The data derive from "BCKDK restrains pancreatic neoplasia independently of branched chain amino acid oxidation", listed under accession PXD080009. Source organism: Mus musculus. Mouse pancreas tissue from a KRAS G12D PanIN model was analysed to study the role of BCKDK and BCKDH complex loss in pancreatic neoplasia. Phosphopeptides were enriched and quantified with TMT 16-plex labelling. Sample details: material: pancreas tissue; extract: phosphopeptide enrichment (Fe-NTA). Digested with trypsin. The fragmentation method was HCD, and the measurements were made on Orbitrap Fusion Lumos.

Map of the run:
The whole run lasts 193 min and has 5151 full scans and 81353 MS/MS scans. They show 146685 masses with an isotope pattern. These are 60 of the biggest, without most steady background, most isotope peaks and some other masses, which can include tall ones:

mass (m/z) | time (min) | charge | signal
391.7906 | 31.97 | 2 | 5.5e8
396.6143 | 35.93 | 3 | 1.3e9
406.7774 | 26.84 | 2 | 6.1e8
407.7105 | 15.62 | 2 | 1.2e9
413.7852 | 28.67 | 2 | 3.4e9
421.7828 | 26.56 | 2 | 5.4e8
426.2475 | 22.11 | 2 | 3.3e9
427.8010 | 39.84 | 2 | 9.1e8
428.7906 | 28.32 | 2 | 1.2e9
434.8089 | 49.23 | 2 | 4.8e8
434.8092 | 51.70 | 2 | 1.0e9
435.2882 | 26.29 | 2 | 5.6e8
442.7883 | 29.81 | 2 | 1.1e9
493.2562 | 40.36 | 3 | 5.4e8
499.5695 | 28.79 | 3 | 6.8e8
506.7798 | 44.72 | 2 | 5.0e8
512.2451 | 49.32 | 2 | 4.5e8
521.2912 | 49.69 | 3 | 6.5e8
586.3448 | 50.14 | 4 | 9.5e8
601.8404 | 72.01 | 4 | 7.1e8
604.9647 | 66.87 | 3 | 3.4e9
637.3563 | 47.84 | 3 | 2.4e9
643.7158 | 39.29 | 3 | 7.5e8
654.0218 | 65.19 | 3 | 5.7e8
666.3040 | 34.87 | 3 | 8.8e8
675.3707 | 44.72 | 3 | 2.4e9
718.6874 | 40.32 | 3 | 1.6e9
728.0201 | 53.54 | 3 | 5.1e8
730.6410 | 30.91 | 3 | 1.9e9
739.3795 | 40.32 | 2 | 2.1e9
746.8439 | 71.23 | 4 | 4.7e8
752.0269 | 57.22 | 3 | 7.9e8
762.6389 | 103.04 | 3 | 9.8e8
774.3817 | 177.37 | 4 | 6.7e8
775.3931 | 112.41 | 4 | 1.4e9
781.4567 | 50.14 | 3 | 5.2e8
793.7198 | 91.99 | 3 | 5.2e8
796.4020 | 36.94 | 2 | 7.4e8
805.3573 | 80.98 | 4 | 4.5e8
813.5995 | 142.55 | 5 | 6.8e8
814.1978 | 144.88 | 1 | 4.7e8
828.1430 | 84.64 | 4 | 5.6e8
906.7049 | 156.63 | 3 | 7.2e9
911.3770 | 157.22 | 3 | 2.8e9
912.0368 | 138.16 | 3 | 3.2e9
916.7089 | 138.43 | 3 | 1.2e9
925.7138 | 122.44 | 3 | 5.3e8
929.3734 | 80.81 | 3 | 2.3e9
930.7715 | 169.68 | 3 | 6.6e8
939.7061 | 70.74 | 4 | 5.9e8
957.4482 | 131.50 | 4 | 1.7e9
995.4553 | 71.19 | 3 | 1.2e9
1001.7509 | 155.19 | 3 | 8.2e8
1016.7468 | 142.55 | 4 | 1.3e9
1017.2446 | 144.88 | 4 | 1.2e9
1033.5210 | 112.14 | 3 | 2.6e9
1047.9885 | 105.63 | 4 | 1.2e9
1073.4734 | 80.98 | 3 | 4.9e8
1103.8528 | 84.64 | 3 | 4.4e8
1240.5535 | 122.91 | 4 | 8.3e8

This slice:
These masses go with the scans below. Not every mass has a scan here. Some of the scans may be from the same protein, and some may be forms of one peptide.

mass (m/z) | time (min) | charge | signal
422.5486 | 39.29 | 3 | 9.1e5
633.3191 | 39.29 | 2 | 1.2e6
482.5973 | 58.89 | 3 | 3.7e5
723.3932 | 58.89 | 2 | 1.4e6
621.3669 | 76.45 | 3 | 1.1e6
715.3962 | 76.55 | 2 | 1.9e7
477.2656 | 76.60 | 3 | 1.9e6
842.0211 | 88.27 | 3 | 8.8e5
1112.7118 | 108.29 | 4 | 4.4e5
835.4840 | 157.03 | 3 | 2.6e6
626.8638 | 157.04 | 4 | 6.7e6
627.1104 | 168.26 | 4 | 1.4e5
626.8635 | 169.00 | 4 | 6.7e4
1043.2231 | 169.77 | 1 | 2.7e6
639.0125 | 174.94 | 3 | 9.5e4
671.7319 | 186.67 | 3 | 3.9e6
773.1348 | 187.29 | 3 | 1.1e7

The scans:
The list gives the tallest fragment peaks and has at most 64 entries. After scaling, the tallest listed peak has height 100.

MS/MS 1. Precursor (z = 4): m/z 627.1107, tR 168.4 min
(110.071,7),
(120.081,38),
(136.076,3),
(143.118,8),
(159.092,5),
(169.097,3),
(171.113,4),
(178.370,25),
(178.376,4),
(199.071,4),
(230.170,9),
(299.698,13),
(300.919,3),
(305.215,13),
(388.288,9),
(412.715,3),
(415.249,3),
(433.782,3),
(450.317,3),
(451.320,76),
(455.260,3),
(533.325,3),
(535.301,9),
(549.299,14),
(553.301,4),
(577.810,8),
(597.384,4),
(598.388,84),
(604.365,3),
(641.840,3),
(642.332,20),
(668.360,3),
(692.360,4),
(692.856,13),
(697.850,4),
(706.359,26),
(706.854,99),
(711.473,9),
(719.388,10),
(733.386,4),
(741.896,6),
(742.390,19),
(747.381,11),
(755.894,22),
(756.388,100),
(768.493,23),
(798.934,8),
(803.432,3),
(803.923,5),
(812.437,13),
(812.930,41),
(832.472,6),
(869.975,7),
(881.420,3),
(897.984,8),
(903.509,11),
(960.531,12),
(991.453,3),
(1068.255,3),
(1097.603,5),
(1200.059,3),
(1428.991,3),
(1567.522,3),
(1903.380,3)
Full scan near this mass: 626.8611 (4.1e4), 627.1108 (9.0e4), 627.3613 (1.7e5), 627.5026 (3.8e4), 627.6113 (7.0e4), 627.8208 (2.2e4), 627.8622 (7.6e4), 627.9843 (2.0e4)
Marked peaks:
| m/z | ion |
|---|---|
| 110.071 | imm(H) |
| 120.081 | imm(F) |
| 143.118 | internal IG-CO |
| 171.113 | internal IG |
| 299.698 | y2²⁺ |
| 305.215 | cleaved tag |
| 451.320 | y1 |
| 533.325 | b2 |
| 549.299 | b8²⁺ |
| 577.810 | b9²⁺ |
| 598.388 | y2 |
| 604.365 | b3 |
| 642.332 | b10²⁺ |
| 697.850 | b11-H2O²⁺ |
| 706.854 | b11²⁺ |
| 711.473 | y3 |
| 719.388 | b4 |
| 747.381 | b12-H2O²⁺ |
| 756.388 | b12²⁺ |
| 768.493 | y4 |
| 803.923 | b13-H2O²⁺ |
| 812.930 | b13²⁺ |
| 832.472 | b5 |
| 897.984 | b15²⁺ |
| 903.509 | b6 |
| 960.531 | b7 |
First choice: [+304.2071]-VEADLAGHGQ[+0.9840]EVLIGLFK[+304.2071]
Probability: 0.95

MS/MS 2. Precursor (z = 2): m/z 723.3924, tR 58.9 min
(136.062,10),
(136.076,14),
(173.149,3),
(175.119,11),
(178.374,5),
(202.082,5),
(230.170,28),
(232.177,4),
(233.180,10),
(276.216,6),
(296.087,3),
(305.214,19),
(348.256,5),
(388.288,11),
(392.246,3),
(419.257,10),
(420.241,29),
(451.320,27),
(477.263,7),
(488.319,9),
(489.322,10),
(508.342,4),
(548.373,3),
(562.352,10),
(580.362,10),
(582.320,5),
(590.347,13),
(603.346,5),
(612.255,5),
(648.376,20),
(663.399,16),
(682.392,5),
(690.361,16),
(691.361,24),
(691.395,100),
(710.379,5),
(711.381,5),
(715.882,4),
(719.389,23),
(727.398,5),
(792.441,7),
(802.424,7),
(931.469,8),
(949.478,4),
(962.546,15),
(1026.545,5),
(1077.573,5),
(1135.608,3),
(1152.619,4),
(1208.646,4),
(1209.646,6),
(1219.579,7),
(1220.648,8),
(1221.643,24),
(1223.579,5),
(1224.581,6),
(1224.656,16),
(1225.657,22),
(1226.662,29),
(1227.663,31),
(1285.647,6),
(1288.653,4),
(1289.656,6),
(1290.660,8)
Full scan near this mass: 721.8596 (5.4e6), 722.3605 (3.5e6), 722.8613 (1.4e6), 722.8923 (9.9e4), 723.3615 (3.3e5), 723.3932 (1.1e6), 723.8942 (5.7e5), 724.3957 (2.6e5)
Marked peaks:
| m/z | ion |
|---|---|
| 305.214 | cleaved tag |
| 392.246 | a1 |
| 420.241 | b1 |
| 451.320 | y1 |
| 477.263 | b2 |
| 562.352 | a3 |
| 580.362 | y2 |
| 590.347 | b3 |
| 663.399 | y3-CH4SO |
| 691.395 | a4 |
| 719.389 | b4 |
| 727.398 | y3 |
| 792.441 | y4-CH4SO |
| 802.424 | b5-CH4SO |
| 931.469 | b6-CH4SO |
| 962.546 | y6-CH4SO |
| 1026.545 | y6 |
First choice: [+304.2071]-DGLEM[+15.9949]EK[+304.2071]
Probability: 0.99

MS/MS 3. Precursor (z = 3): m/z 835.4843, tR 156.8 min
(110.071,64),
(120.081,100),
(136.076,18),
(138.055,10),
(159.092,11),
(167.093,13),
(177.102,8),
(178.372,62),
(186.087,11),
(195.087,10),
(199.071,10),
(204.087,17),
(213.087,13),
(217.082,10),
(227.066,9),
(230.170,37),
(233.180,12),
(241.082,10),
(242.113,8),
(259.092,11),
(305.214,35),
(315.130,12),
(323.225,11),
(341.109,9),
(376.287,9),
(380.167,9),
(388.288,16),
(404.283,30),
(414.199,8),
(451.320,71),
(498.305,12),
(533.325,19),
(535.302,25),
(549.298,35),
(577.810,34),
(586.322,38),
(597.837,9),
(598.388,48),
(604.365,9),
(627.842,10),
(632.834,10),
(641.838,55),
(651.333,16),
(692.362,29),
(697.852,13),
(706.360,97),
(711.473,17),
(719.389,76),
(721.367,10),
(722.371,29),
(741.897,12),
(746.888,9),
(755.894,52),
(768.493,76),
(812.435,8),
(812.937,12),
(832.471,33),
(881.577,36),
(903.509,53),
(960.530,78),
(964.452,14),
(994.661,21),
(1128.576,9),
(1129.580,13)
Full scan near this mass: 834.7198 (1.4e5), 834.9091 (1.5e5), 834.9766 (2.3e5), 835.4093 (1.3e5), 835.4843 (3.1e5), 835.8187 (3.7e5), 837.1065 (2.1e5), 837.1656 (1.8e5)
Compared with scan 1, the neutral mass is about 0.98 Da lighter. Shared peaks include scan 1's b6, b7, b8²⁺, b9²⁺, y1, y2, y3 and y4. Shifted by that mass, divided by the ion's charge: that scan's b10²⁺ to 641.838, b11²⁺ to 706.360, b12²⁺ to 755.894, b13²⁺ to 812.435.
Marked peaks:
| m/z | ion |
|---|---|
| 110.071 | imm(H) |
| 120.081 | imm(F) |
| 167.093 | internal GH-CO |
| 186.087 | internal GQ |
| 195.087 | internal GH |
| 305.214 | cleaved tag |
| 315.130 | internal GQE |
| 376.287 | a1 |
| 380.167 | internal GHGQ |
| 404.283 | b1 |
| 414.199 | internal GQEV |
| 451.320 | y1 |
| 533.325 | b2 |
| 549.298 | b8²⁺ |
| 577.810 | b9²⁺ |
| 598.388 | y2 |
| 604.365 | b3 |
| 632.834 | b10-H2O²⁺ |
| 641.838 | b10²⁺ |
| 697.852 | b11-NH3²⁺ |
| 706.360 | b11²⁺ |
| 711.473 | y3 |
| 719.389 | b4 |
| 746.888 | b12-H2O²⁺ |
| 755.894 | b12²⁺ |
| 768.493 | y4 |
| 812.435 | b13²⁺ |
| 812.937 | b13²⁺ isotope |
| 832.471 | b5 |
| 881.577 | y5 |
| 903.509 | b6 |
| 960.530 | b7 |
| 994.661 | y6 |
First choice: [+304.2071]-VEADLAGHGQEVLIGLFK[+304.2071]
Probability: 0.99

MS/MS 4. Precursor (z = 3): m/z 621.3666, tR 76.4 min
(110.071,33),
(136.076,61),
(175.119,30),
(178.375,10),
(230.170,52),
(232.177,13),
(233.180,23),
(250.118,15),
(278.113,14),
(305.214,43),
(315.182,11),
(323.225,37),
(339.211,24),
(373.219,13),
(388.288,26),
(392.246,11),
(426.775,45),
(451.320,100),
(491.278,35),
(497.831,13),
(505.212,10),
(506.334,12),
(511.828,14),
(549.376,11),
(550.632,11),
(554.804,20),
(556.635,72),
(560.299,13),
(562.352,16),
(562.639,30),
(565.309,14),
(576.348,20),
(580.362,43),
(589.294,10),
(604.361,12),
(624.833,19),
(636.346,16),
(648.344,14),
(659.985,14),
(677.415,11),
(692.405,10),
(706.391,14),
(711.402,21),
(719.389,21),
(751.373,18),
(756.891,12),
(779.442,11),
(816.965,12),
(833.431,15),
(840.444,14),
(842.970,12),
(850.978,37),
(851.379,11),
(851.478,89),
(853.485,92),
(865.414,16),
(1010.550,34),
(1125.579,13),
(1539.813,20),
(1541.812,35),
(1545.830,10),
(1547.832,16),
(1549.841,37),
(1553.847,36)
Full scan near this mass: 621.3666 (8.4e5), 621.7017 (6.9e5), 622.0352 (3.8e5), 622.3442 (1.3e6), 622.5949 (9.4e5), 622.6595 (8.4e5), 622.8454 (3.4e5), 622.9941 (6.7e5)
Marked peaks:
| m/z | ion |
|---|---|
| 305.214 | cleaved tag |
| 426.775 | b2²⁺ |
| 451.320 | y1 |
| 511.828 | b4²⁺ |
| 562.352 | y2-H2O |
| 576.348 | b5²⁺ |
| 580.362 | y2 |
| 706.391 | b7²⁺ |
| 711.402 | y3 |
| 840.444 | y4 |
| 1010.550 | y6 |
| 1125.579 | y7 |
First choice: [+304.2071]-K[+304.2071]DGLEMEK[+304.2071]
Probability: 0.99

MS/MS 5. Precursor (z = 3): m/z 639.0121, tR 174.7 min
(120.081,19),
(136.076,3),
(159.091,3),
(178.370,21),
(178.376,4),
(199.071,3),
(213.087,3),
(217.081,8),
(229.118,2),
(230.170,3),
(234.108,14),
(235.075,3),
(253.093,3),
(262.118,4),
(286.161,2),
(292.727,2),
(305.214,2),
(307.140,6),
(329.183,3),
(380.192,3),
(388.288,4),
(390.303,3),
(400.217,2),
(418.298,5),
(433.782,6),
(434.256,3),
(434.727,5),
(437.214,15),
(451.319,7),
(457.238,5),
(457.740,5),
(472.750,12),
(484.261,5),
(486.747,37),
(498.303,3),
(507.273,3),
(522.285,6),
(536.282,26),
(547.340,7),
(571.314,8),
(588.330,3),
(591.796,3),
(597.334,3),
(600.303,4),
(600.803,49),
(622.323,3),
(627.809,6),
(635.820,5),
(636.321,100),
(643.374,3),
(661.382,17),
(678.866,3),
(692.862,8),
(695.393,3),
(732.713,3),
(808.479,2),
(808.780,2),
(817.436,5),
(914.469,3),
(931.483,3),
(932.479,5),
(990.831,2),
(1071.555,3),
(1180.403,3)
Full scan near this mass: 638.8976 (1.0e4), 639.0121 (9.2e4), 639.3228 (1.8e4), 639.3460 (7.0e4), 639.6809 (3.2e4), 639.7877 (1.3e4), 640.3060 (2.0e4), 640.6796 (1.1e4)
Marked peaks:
| m/z | ion |
|---|---|
| 217.081 | y2-NH3 |
| 229.118 | internal VE |
| 234.108 | y2 |
| 286.161 | b2²⁺ |
| 305.214 | cleaved tag |
| 329.183 | y3-H2O |
| 380.192 | b4²⁺ |
| 400.217 | y4-H2O |
| 434.256 | b1 |
| 437.214 | b5²⁺ |
| 486.747 | b6²⁺ |
| 536.282 | b7²⁺ |
| 571.314 | b2 |
| 591.796 | b8-H2O²⁺ |
| 600.803 | b8²⁺ |
| 627.809 | b9-NH3²⁺ |
| 636.321 | b9²⁺ |
| 692.862 | b10²⁺ |
| 1071.555 | b7 |
First choice: [+304.2071]-EHMGNVVEALIALTN
Probability: 0.99

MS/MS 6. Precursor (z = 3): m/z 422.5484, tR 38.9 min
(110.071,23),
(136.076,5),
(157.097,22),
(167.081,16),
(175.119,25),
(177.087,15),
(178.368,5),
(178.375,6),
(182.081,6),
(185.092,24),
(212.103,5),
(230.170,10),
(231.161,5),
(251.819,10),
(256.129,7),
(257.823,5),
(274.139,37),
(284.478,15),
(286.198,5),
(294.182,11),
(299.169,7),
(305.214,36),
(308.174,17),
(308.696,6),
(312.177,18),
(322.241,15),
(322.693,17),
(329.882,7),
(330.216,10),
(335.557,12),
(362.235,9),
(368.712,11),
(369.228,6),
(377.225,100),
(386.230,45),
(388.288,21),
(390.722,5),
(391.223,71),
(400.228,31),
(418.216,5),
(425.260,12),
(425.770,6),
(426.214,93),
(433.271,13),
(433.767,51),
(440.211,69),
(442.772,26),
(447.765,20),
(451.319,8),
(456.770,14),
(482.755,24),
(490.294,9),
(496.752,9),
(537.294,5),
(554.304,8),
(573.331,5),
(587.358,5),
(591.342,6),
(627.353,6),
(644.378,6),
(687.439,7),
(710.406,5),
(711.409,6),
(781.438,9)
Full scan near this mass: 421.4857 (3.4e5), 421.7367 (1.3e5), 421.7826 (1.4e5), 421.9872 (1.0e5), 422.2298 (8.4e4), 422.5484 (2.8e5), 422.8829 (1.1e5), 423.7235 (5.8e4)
Marked peaks:
| m/z | ion |
|---|---|
| 110.071 | imm(H) |
| 177.087 | y2 |
| 231.161 | b1²⁺ |
| 256.129 | y3-H2O |
| 274.139 | y3 |
| 294.182 | b3-H3PO4²⁺ |
| 305.214 | cleaved tag |
| 322.693 | b4-H3PO4²⁺ |
| 391.223 | b5-H3PO4²⁺ |
| 440.211 | b5²⁺ |
| 447.765 | b6-H3PO4²⁺ |
| 496.752 | b6²⁺ |
| 587.358 | b3-H3PO4 |
| 644.378 | b4-H3PO4 |
| 781.438 | b5-H3PO4 |
First choice: [+304.2071]-RGS[+79.9663]GHLPSA
Probability: 0.99

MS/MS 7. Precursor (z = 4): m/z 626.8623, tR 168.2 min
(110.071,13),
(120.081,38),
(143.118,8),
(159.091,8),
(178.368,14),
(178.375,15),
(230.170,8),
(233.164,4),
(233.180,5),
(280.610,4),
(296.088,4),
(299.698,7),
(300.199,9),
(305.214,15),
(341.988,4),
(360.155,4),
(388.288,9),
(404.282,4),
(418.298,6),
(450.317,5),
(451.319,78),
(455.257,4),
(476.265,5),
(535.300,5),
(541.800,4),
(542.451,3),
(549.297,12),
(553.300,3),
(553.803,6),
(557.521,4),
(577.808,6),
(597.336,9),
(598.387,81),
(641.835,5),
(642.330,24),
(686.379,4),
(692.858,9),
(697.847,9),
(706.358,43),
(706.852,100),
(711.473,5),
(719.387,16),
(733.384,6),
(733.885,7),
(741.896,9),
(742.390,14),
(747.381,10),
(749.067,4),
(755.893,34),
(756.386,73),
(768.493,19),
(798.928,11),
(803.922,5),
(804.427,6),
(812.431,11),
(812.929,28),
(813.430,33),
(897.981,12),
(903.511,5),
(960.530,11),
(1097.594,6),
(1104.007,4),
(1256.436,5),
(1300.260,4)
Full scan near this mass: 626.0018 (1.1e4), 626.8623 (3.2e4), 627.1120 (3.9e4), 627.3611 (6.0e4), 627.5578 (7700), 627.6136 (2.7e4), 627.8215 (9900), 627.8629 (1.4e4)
The same neutral mass as scan 3, at another charge, but 11 min later. Recurring here: scan 3's b10²⁺, b11²⁺, b12²⁺, b13²⁺, y1, y2, y3 and y4.
Marked peaks:
| m/z | ion |
|---|---|
| 110.071 | imm(H) |
| 120.081 | imm(F) |
| 299.698 | y2²⁺ |
| 305.214 | cleaved tag |
| 404.282 | b1 |
| 451.319 | y1 |
| 549.297 | b8²⁺ |
| 577.808 | b9²⁺ |
| 598.387 | y2 |
| 641.835 | b10²⁺ |
| 697.847 | b11-NH3²⁺ |
| 706.358 | b11²⁺ |
| 711.473 | y3 |
| 719.387 | b4 |
| 747.381 | b12-NH3²⁺ |
| 755.893 | b12²⁺ |
| 768.493 | y4 |
| 803.922 | b13-NH3²⁺ |
| 804.427 | b13-NH3²⁺ isotope |
| 812.431 | b13²⁺ |
| 903.511 | b6 |
| 960.530 | b7 |
| 1097.594 | b8 |
First choice: [+304.2071]-VEADLAGHGQEVLIGLFK[+304.2071]
Probability: 0.99

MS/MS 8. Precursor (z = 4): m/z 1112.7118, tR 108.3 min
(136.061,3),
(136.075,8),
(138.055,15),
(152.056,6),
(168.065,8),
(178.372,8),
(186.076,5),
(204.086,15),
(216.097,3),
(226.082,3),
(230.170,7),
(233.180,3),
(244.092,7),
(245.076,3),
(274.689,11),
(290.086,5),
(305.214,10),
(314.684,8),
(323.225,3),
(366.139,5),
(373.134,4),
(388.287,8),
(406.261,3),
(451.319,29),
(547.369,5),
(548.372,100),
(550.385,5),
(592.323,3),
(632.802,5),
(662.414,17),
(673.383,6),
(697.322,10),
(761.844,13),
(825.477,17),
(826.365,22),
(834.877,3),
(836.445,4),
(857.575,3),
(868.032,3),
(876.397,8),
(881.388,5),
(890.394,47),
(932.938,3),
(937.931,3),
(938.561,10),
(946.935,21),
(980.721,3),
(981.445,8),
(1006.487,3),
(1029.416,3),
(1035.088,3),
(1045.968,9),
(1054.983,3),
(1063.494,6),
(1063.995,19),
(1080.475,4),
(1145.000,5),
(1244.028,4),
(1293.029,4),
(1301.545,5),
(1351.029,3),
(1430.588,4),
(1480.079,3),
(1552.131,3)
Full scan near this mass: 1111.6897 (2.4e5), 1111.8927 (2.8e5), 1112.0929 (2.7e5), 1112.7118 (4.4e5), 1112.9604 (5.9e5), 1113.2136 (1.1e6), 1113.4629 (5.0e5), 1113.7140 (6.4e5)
Marked peaks: no assignments
First choice: none found

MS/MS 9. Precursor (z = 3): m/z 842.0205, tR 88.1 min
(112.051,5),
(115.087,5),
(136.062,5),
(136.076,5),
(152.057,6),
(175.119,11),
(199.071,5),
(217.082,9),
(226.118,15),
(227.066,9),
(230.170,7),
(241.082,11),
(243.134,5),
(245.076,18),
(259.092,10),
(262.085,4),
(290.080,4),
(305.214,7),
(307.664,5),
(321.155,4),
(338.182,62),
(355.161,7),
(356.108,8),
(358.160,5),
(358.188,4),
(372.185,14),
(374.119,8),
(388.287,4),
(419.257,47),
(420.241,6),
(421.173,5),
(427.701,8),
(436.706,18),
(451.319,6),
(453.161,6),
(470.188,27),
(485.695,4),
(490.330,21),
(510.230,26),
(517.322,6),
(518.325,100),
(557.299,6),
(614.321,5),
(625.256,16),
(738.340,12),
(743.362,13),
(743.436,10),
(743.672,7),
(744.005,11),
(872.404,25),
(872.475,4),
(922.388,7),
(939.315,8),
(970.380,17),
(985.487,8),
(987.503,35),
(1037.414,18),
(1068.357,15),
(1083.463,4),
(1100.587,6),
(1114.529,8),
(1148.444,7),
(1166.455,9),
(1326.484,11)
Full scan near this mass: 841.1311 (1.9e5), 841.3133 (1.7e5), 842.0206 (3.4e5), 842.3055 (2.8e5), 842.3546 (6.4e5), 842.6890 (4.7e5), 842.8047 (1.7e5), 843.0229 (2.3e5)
Marked peaks:
| m/z | ion |
|---|---|
| 136.076 | imm(Y) |
| 175.119 | y1 |
| 217.082 | internal ED-CO |
| 226.118 | internal PQ |
| 227.066 | internal ED-H2O |
| 245.076 | internal ED |
| 262.085 | internal C[+57.0215]E-CO |
| 290.080 | internal C[+57.0215]E |
| 305.214 | cleaved tag |
| 321.155 | y2-NH3 |
| 338.182 | y2 |
| 355.161 | internal PQE |
| 358.160 | internal EDI |
| 419.257 | b1 |
| 470.188 | internal PQED |
| 490.330 | a2 |
| 510.230 | y4 |
| 518.325 | b2 |
| 625.256 | y5 |
| 738.340 | y6 |
| 743.436 | b4 |
| 872.475 | b5 |
| 922.388 | y8-H3PO4 |
| 987.503 | b6 |
| 1037.414 | y9-H3PO4 |
| 1100.587 | b7 |
| 1166.455 | y10-H3PO4 |
| 1326.484 | y11-H3PO4 |
First choice: [+304.2071]-NVPQEDIC[+57.0215]EDS[+79.9663]DIDGDYR
Probability: 0.99

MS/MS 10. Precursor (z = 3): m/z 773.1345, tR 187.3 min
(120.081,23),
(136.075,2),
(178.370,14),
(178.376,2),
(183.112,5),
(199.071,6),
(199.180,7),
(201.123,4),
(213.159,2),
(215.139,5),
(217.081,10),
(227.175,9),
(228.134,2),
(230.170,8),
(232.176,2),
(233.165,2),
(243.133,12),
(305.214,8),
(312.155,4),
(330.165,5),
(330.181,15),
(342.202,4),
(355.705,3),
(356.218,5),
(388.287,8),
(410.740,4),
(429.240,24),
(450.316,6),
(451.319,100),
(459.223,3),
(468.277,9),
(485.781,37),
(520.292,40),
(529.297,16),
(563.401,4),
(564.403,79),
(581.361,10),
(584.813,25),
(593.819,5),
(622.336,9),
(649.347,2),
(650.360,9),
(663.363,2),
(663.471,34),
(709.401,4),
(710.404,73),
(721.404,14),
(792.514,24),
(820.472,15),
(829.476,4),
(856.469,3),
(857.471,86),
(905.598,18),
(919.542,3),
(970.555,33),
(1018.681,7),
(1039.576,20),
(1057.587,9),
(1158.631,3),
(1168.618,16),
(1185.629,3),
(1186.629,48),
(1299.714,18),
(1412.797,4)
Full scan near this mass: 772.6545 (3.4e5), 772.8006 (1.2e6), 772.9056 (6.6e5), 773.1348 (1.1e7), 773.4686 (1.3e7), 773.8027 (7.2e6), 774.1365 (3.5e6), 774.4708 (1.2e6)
Marked peaks:
| m/z | ion |
|---|---|
| 120.081 | imm(F) |
| 136.075 | imm(Y) |
| 183.112 | internal IS-H2O |
| 199.071 | internal SE-H2O |
| 199.180 | internal II-CO |
| 201.123 | internal IS |
| 213.159 | internal VL |
| 215.139 | internal LE-CO |
| 217.081 | internal SE |
| 227.175 | internal II |
| 243.133 | internal LE |
| 305.214 | cleaved tag |
| 312.155 | internal ISE-H2O |
| 330.165 | internal ISE |
| 342.202 | internal IEV |
| 356.218 | internal EII |
| 451.319 | y1 |
| 468.277 | b1 |
| 564.403 | y2 |
| 581.361 | b2 |
| 663.471 | y3 |
| 710.404 | b3 |
| 792.514 | y4 |
| 829.476 | a4 |
| 857.471 | b4 |
| 905.598 | y5 |
| 970.555 | b5 |
| 1018.681 | y6 |
| 1039.576 | b6-H2O |
| 1057.587 | b6 |
| 1158.631 | a7 |
| 1168.618 | b7-H2O |
| 1186.629 | b7 |
| 1299.714 | b8 |
| 1412.797 | b9 |
First choice: [+304.2071]-YLEFISEIIIEVLK[+304.2071]
Probability: 0.99
Probably co-isolated: [+304.2071]-TTDVVVAGEFDQGSDEENVQVLK[+304.2071], charge 4, m/z 772.65; its peaks: b3 622.336, b4 721.404, b5 820.472, b6 919.542

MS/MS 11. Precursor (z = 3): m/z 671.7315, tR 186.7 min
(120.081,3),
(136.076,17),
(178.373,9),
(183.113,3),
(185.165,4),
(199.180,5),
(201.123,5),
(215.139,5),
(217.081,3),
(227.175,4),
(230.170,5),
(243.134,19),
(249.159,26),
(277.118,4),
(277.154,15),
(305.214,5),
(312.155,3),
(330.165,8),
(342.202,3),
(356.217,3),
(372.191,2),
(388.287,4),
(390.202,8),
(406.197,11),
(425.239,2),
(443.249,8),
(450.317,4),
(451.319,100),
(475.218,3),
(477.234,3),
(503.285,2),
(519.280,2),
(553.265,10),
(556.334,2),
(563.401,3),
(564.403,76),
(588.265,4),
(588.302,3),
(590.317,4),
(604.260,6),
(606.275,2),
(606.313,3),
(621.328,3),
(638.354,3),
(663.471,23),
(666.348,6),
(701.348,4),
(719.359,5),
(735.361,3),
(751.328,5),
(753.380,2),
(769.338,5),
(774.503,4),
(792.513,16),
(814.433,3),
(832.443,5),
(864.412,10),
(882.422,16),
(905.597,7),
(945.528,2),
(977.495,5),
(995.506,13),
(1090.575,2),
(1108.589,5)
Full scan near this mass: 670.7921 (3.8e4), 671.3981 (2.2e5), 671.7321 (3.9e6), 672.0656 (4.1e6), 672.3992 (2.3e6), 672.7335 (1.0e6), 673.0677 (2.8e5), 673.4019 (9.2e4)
Compared with scan 10, the neutral mass is about 304.21 Da lighter. Shared peaks include that scan's y1, y2, y3, y4 and y5. Moved by the same mass: scan 10's b2 to 277.154, b3 to 406.197, b4 to 553.265, b5 to 666.348, b6 to 753.380.
Marked peaks:
| m/z | ion |
|---|---|
| 120.081 | imm(F) |
| 136.076 | imm(Y) |
| 183.113 | internal IS-H2O |
| 199.180 | internal II-CO |
| 201.123 | internal IS |
| 215.139 | internal LE-CO |
| 217.081 | internal SE |
| 227.175 | internal II |
| 243.134 | internal LE |
| 249.159 | a2 |
| 277.118 | internal EF |
| 277.154 | b2 |
| 305.214 | cleaved tag |
| 312.155 | internal ISE-H2O |
| 330.165 | internal ISE |
| 342.202 | internal IEV |
| 356.217 | internal EII |
| 372.191 | internal LEF-H2O |
| 390.202 | internal LEF |
| 406.197 | b3 |
| 443.249 | internal ISEI |
| 451.319 | y1 |
| 477.234 | internal EFIS |
| 503.285 | internal LEFI |
| 553.265 | b4 |
| 564.403 | y2 |
| 638.354 | a5 |
| 663.471 | y3 |
| 666.348 | b5 |
| 753.380 | b6 |
| 774.503 | y4-H2O |
| 792.513 | y4 |
| 864.412 | b7-H2O |
| 882.422 | b7 |
| 905.597 | y5 |
| 977.495 | b8-H2O |
| 995.506 | b8 |
| 1090.575 | b9-H2O |
| 1108.589 | b9 |
First choice: YLEFISEIIIEVLK[+304.2071]
Probability: 0.99

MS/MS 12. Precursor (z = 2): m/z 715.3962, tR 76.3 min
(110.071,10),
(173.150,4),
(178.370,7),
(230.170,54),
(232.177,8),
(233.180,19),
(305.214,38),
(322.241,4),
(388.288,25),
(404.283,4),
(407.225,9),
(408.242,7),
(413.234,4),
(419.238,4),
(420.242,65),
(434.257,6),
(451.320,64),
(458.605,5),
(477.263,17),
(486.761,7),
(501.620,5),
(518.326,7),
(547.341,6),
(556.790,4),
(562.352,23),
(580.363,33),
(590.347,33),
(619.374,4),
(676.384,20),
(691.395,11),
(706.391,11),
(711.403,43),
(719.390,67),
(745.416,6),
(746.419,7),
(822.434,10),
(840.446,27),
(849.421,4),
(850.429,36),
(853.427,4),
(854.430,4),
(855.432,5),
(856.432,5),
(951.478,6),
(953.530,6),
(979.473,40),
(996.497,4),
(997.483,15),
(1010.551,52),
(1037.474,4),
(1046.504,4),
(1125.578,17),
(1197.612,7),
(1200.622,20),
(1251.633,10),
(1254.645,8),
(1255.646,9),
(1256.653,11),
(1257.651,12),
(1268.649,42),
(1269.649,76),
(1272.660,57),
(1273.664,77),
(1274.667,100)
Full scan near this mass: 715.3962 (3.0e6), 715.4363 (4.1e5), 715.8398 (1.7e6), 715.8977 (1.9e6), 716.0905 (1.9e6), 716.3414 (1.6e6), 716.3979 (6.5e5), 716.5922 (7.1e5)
Compared with scan 2, this peptide measures about 15.99 Da lighter. Shared peaks include that scan's b1, b2, b3, b4, y1 and y2. Shifted by that mass: scan 2's y3 to 711.403, y6 to 1010.551.
Marked peaks:
| m/z | ion |
|---|---|
| 305.214 | cleaved tag |
| 420.242 | b1 |
| 451.320 | y1 |
| 477.263 | b2 |
| 562.352 | a3 |
| 580.363 | y2 |
| 590.347 | b3 |
| 691.395 | a4 |
| 706.391 | prec-H2O²⁺ |
| 711.403 | y3 |
| 719.390 | b4 |
| 822.434 | y4-H2O |
| 840.446 | y4 |
| 850.429 | b5 |
| 951.478 | a6 |
| 953.530 | y5 |
| 979.473 | b6 |
| 1010.551 | y6 |
First choice: [+304.2071]-DGLEMEK[+304.2071]
Probability: 0.99

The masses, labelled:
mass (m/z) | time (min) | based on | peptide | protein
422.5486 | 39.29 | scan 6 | [+304.2071]-RGS[+79.9663]GHLPSA | Cracr2b
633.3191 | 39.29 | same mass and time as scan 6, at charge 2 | [+304.2071]-RGS[+79.9663]GHLPSA | Cracr2b
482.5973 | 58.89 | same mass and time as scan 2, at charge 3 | [+304.2071]-DGLEM[+15.9949]EK[+304.2071] | Tpt1
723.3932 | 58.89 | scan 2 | [+304.2071]-DGLEM[+15.9949]EK[+304.2071] | Tpt1
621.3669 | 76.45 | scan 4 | [+304.2071]-K[+304.2071]DGLEMEK[+304.2071] | Tpt1
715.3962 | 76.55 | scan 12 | [+304.2071]-DGLEMEK[+304.2071] | Tpt1
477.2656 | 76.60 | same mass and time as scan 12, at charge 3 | [+304.2071]-DGLEMEK[+304.2071] | Tpt1
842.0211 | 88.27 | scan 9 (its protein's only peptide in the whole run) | [+304.2071]-NVPQEDIC[+57.0215]EDS[+79.9663]DIDGDYR | Kpna4 (rests on one peptide)
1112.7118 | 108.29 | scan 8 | unassigned | -
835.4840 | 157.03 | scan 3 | [+304.2071]-VEADLAGHGQEVLIGLFK[+304.2071] | Mb
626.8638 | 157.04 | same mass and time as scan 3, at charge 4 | [+304.2071]-VEADLAGHGQEVLIGLFK[+304.2071] | Mb
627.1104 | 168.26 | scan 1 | [+304.2071]-VEADLAGHGQ[+0.9840]EVLIGLFK[+304.2071] | Mb
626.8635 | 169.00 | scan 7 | [+304.2071]-VEADLAGHGQEVLIGLFK[+304.2071] | Mb
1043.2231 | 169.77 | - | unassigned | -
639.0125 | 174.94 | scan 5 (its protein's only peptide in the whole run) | [+304.2071]-EHMGNVVEALIALTN | Hypk (rests on one peptide)
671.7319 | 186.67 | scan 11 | YLEFISEIIIEVLK[+304.2071] | Mb
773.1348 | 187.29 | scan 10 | [+304.2071]-YLEFISEIIIEVLK[+304.2071] | Mb

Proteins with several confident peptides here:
- Scans 1, 3, 7, 10 and 11: 2 peptides of Myoglobin (Mb, P04247). These scans cover residues 18-35 and 104-117 of its 154 residues.
- Scans 2, 4 and 12: 2 peptides of Translationally-controlled tumor protein (Tpt1, P63028). These scans cover residues 164-171 of its 172 residues.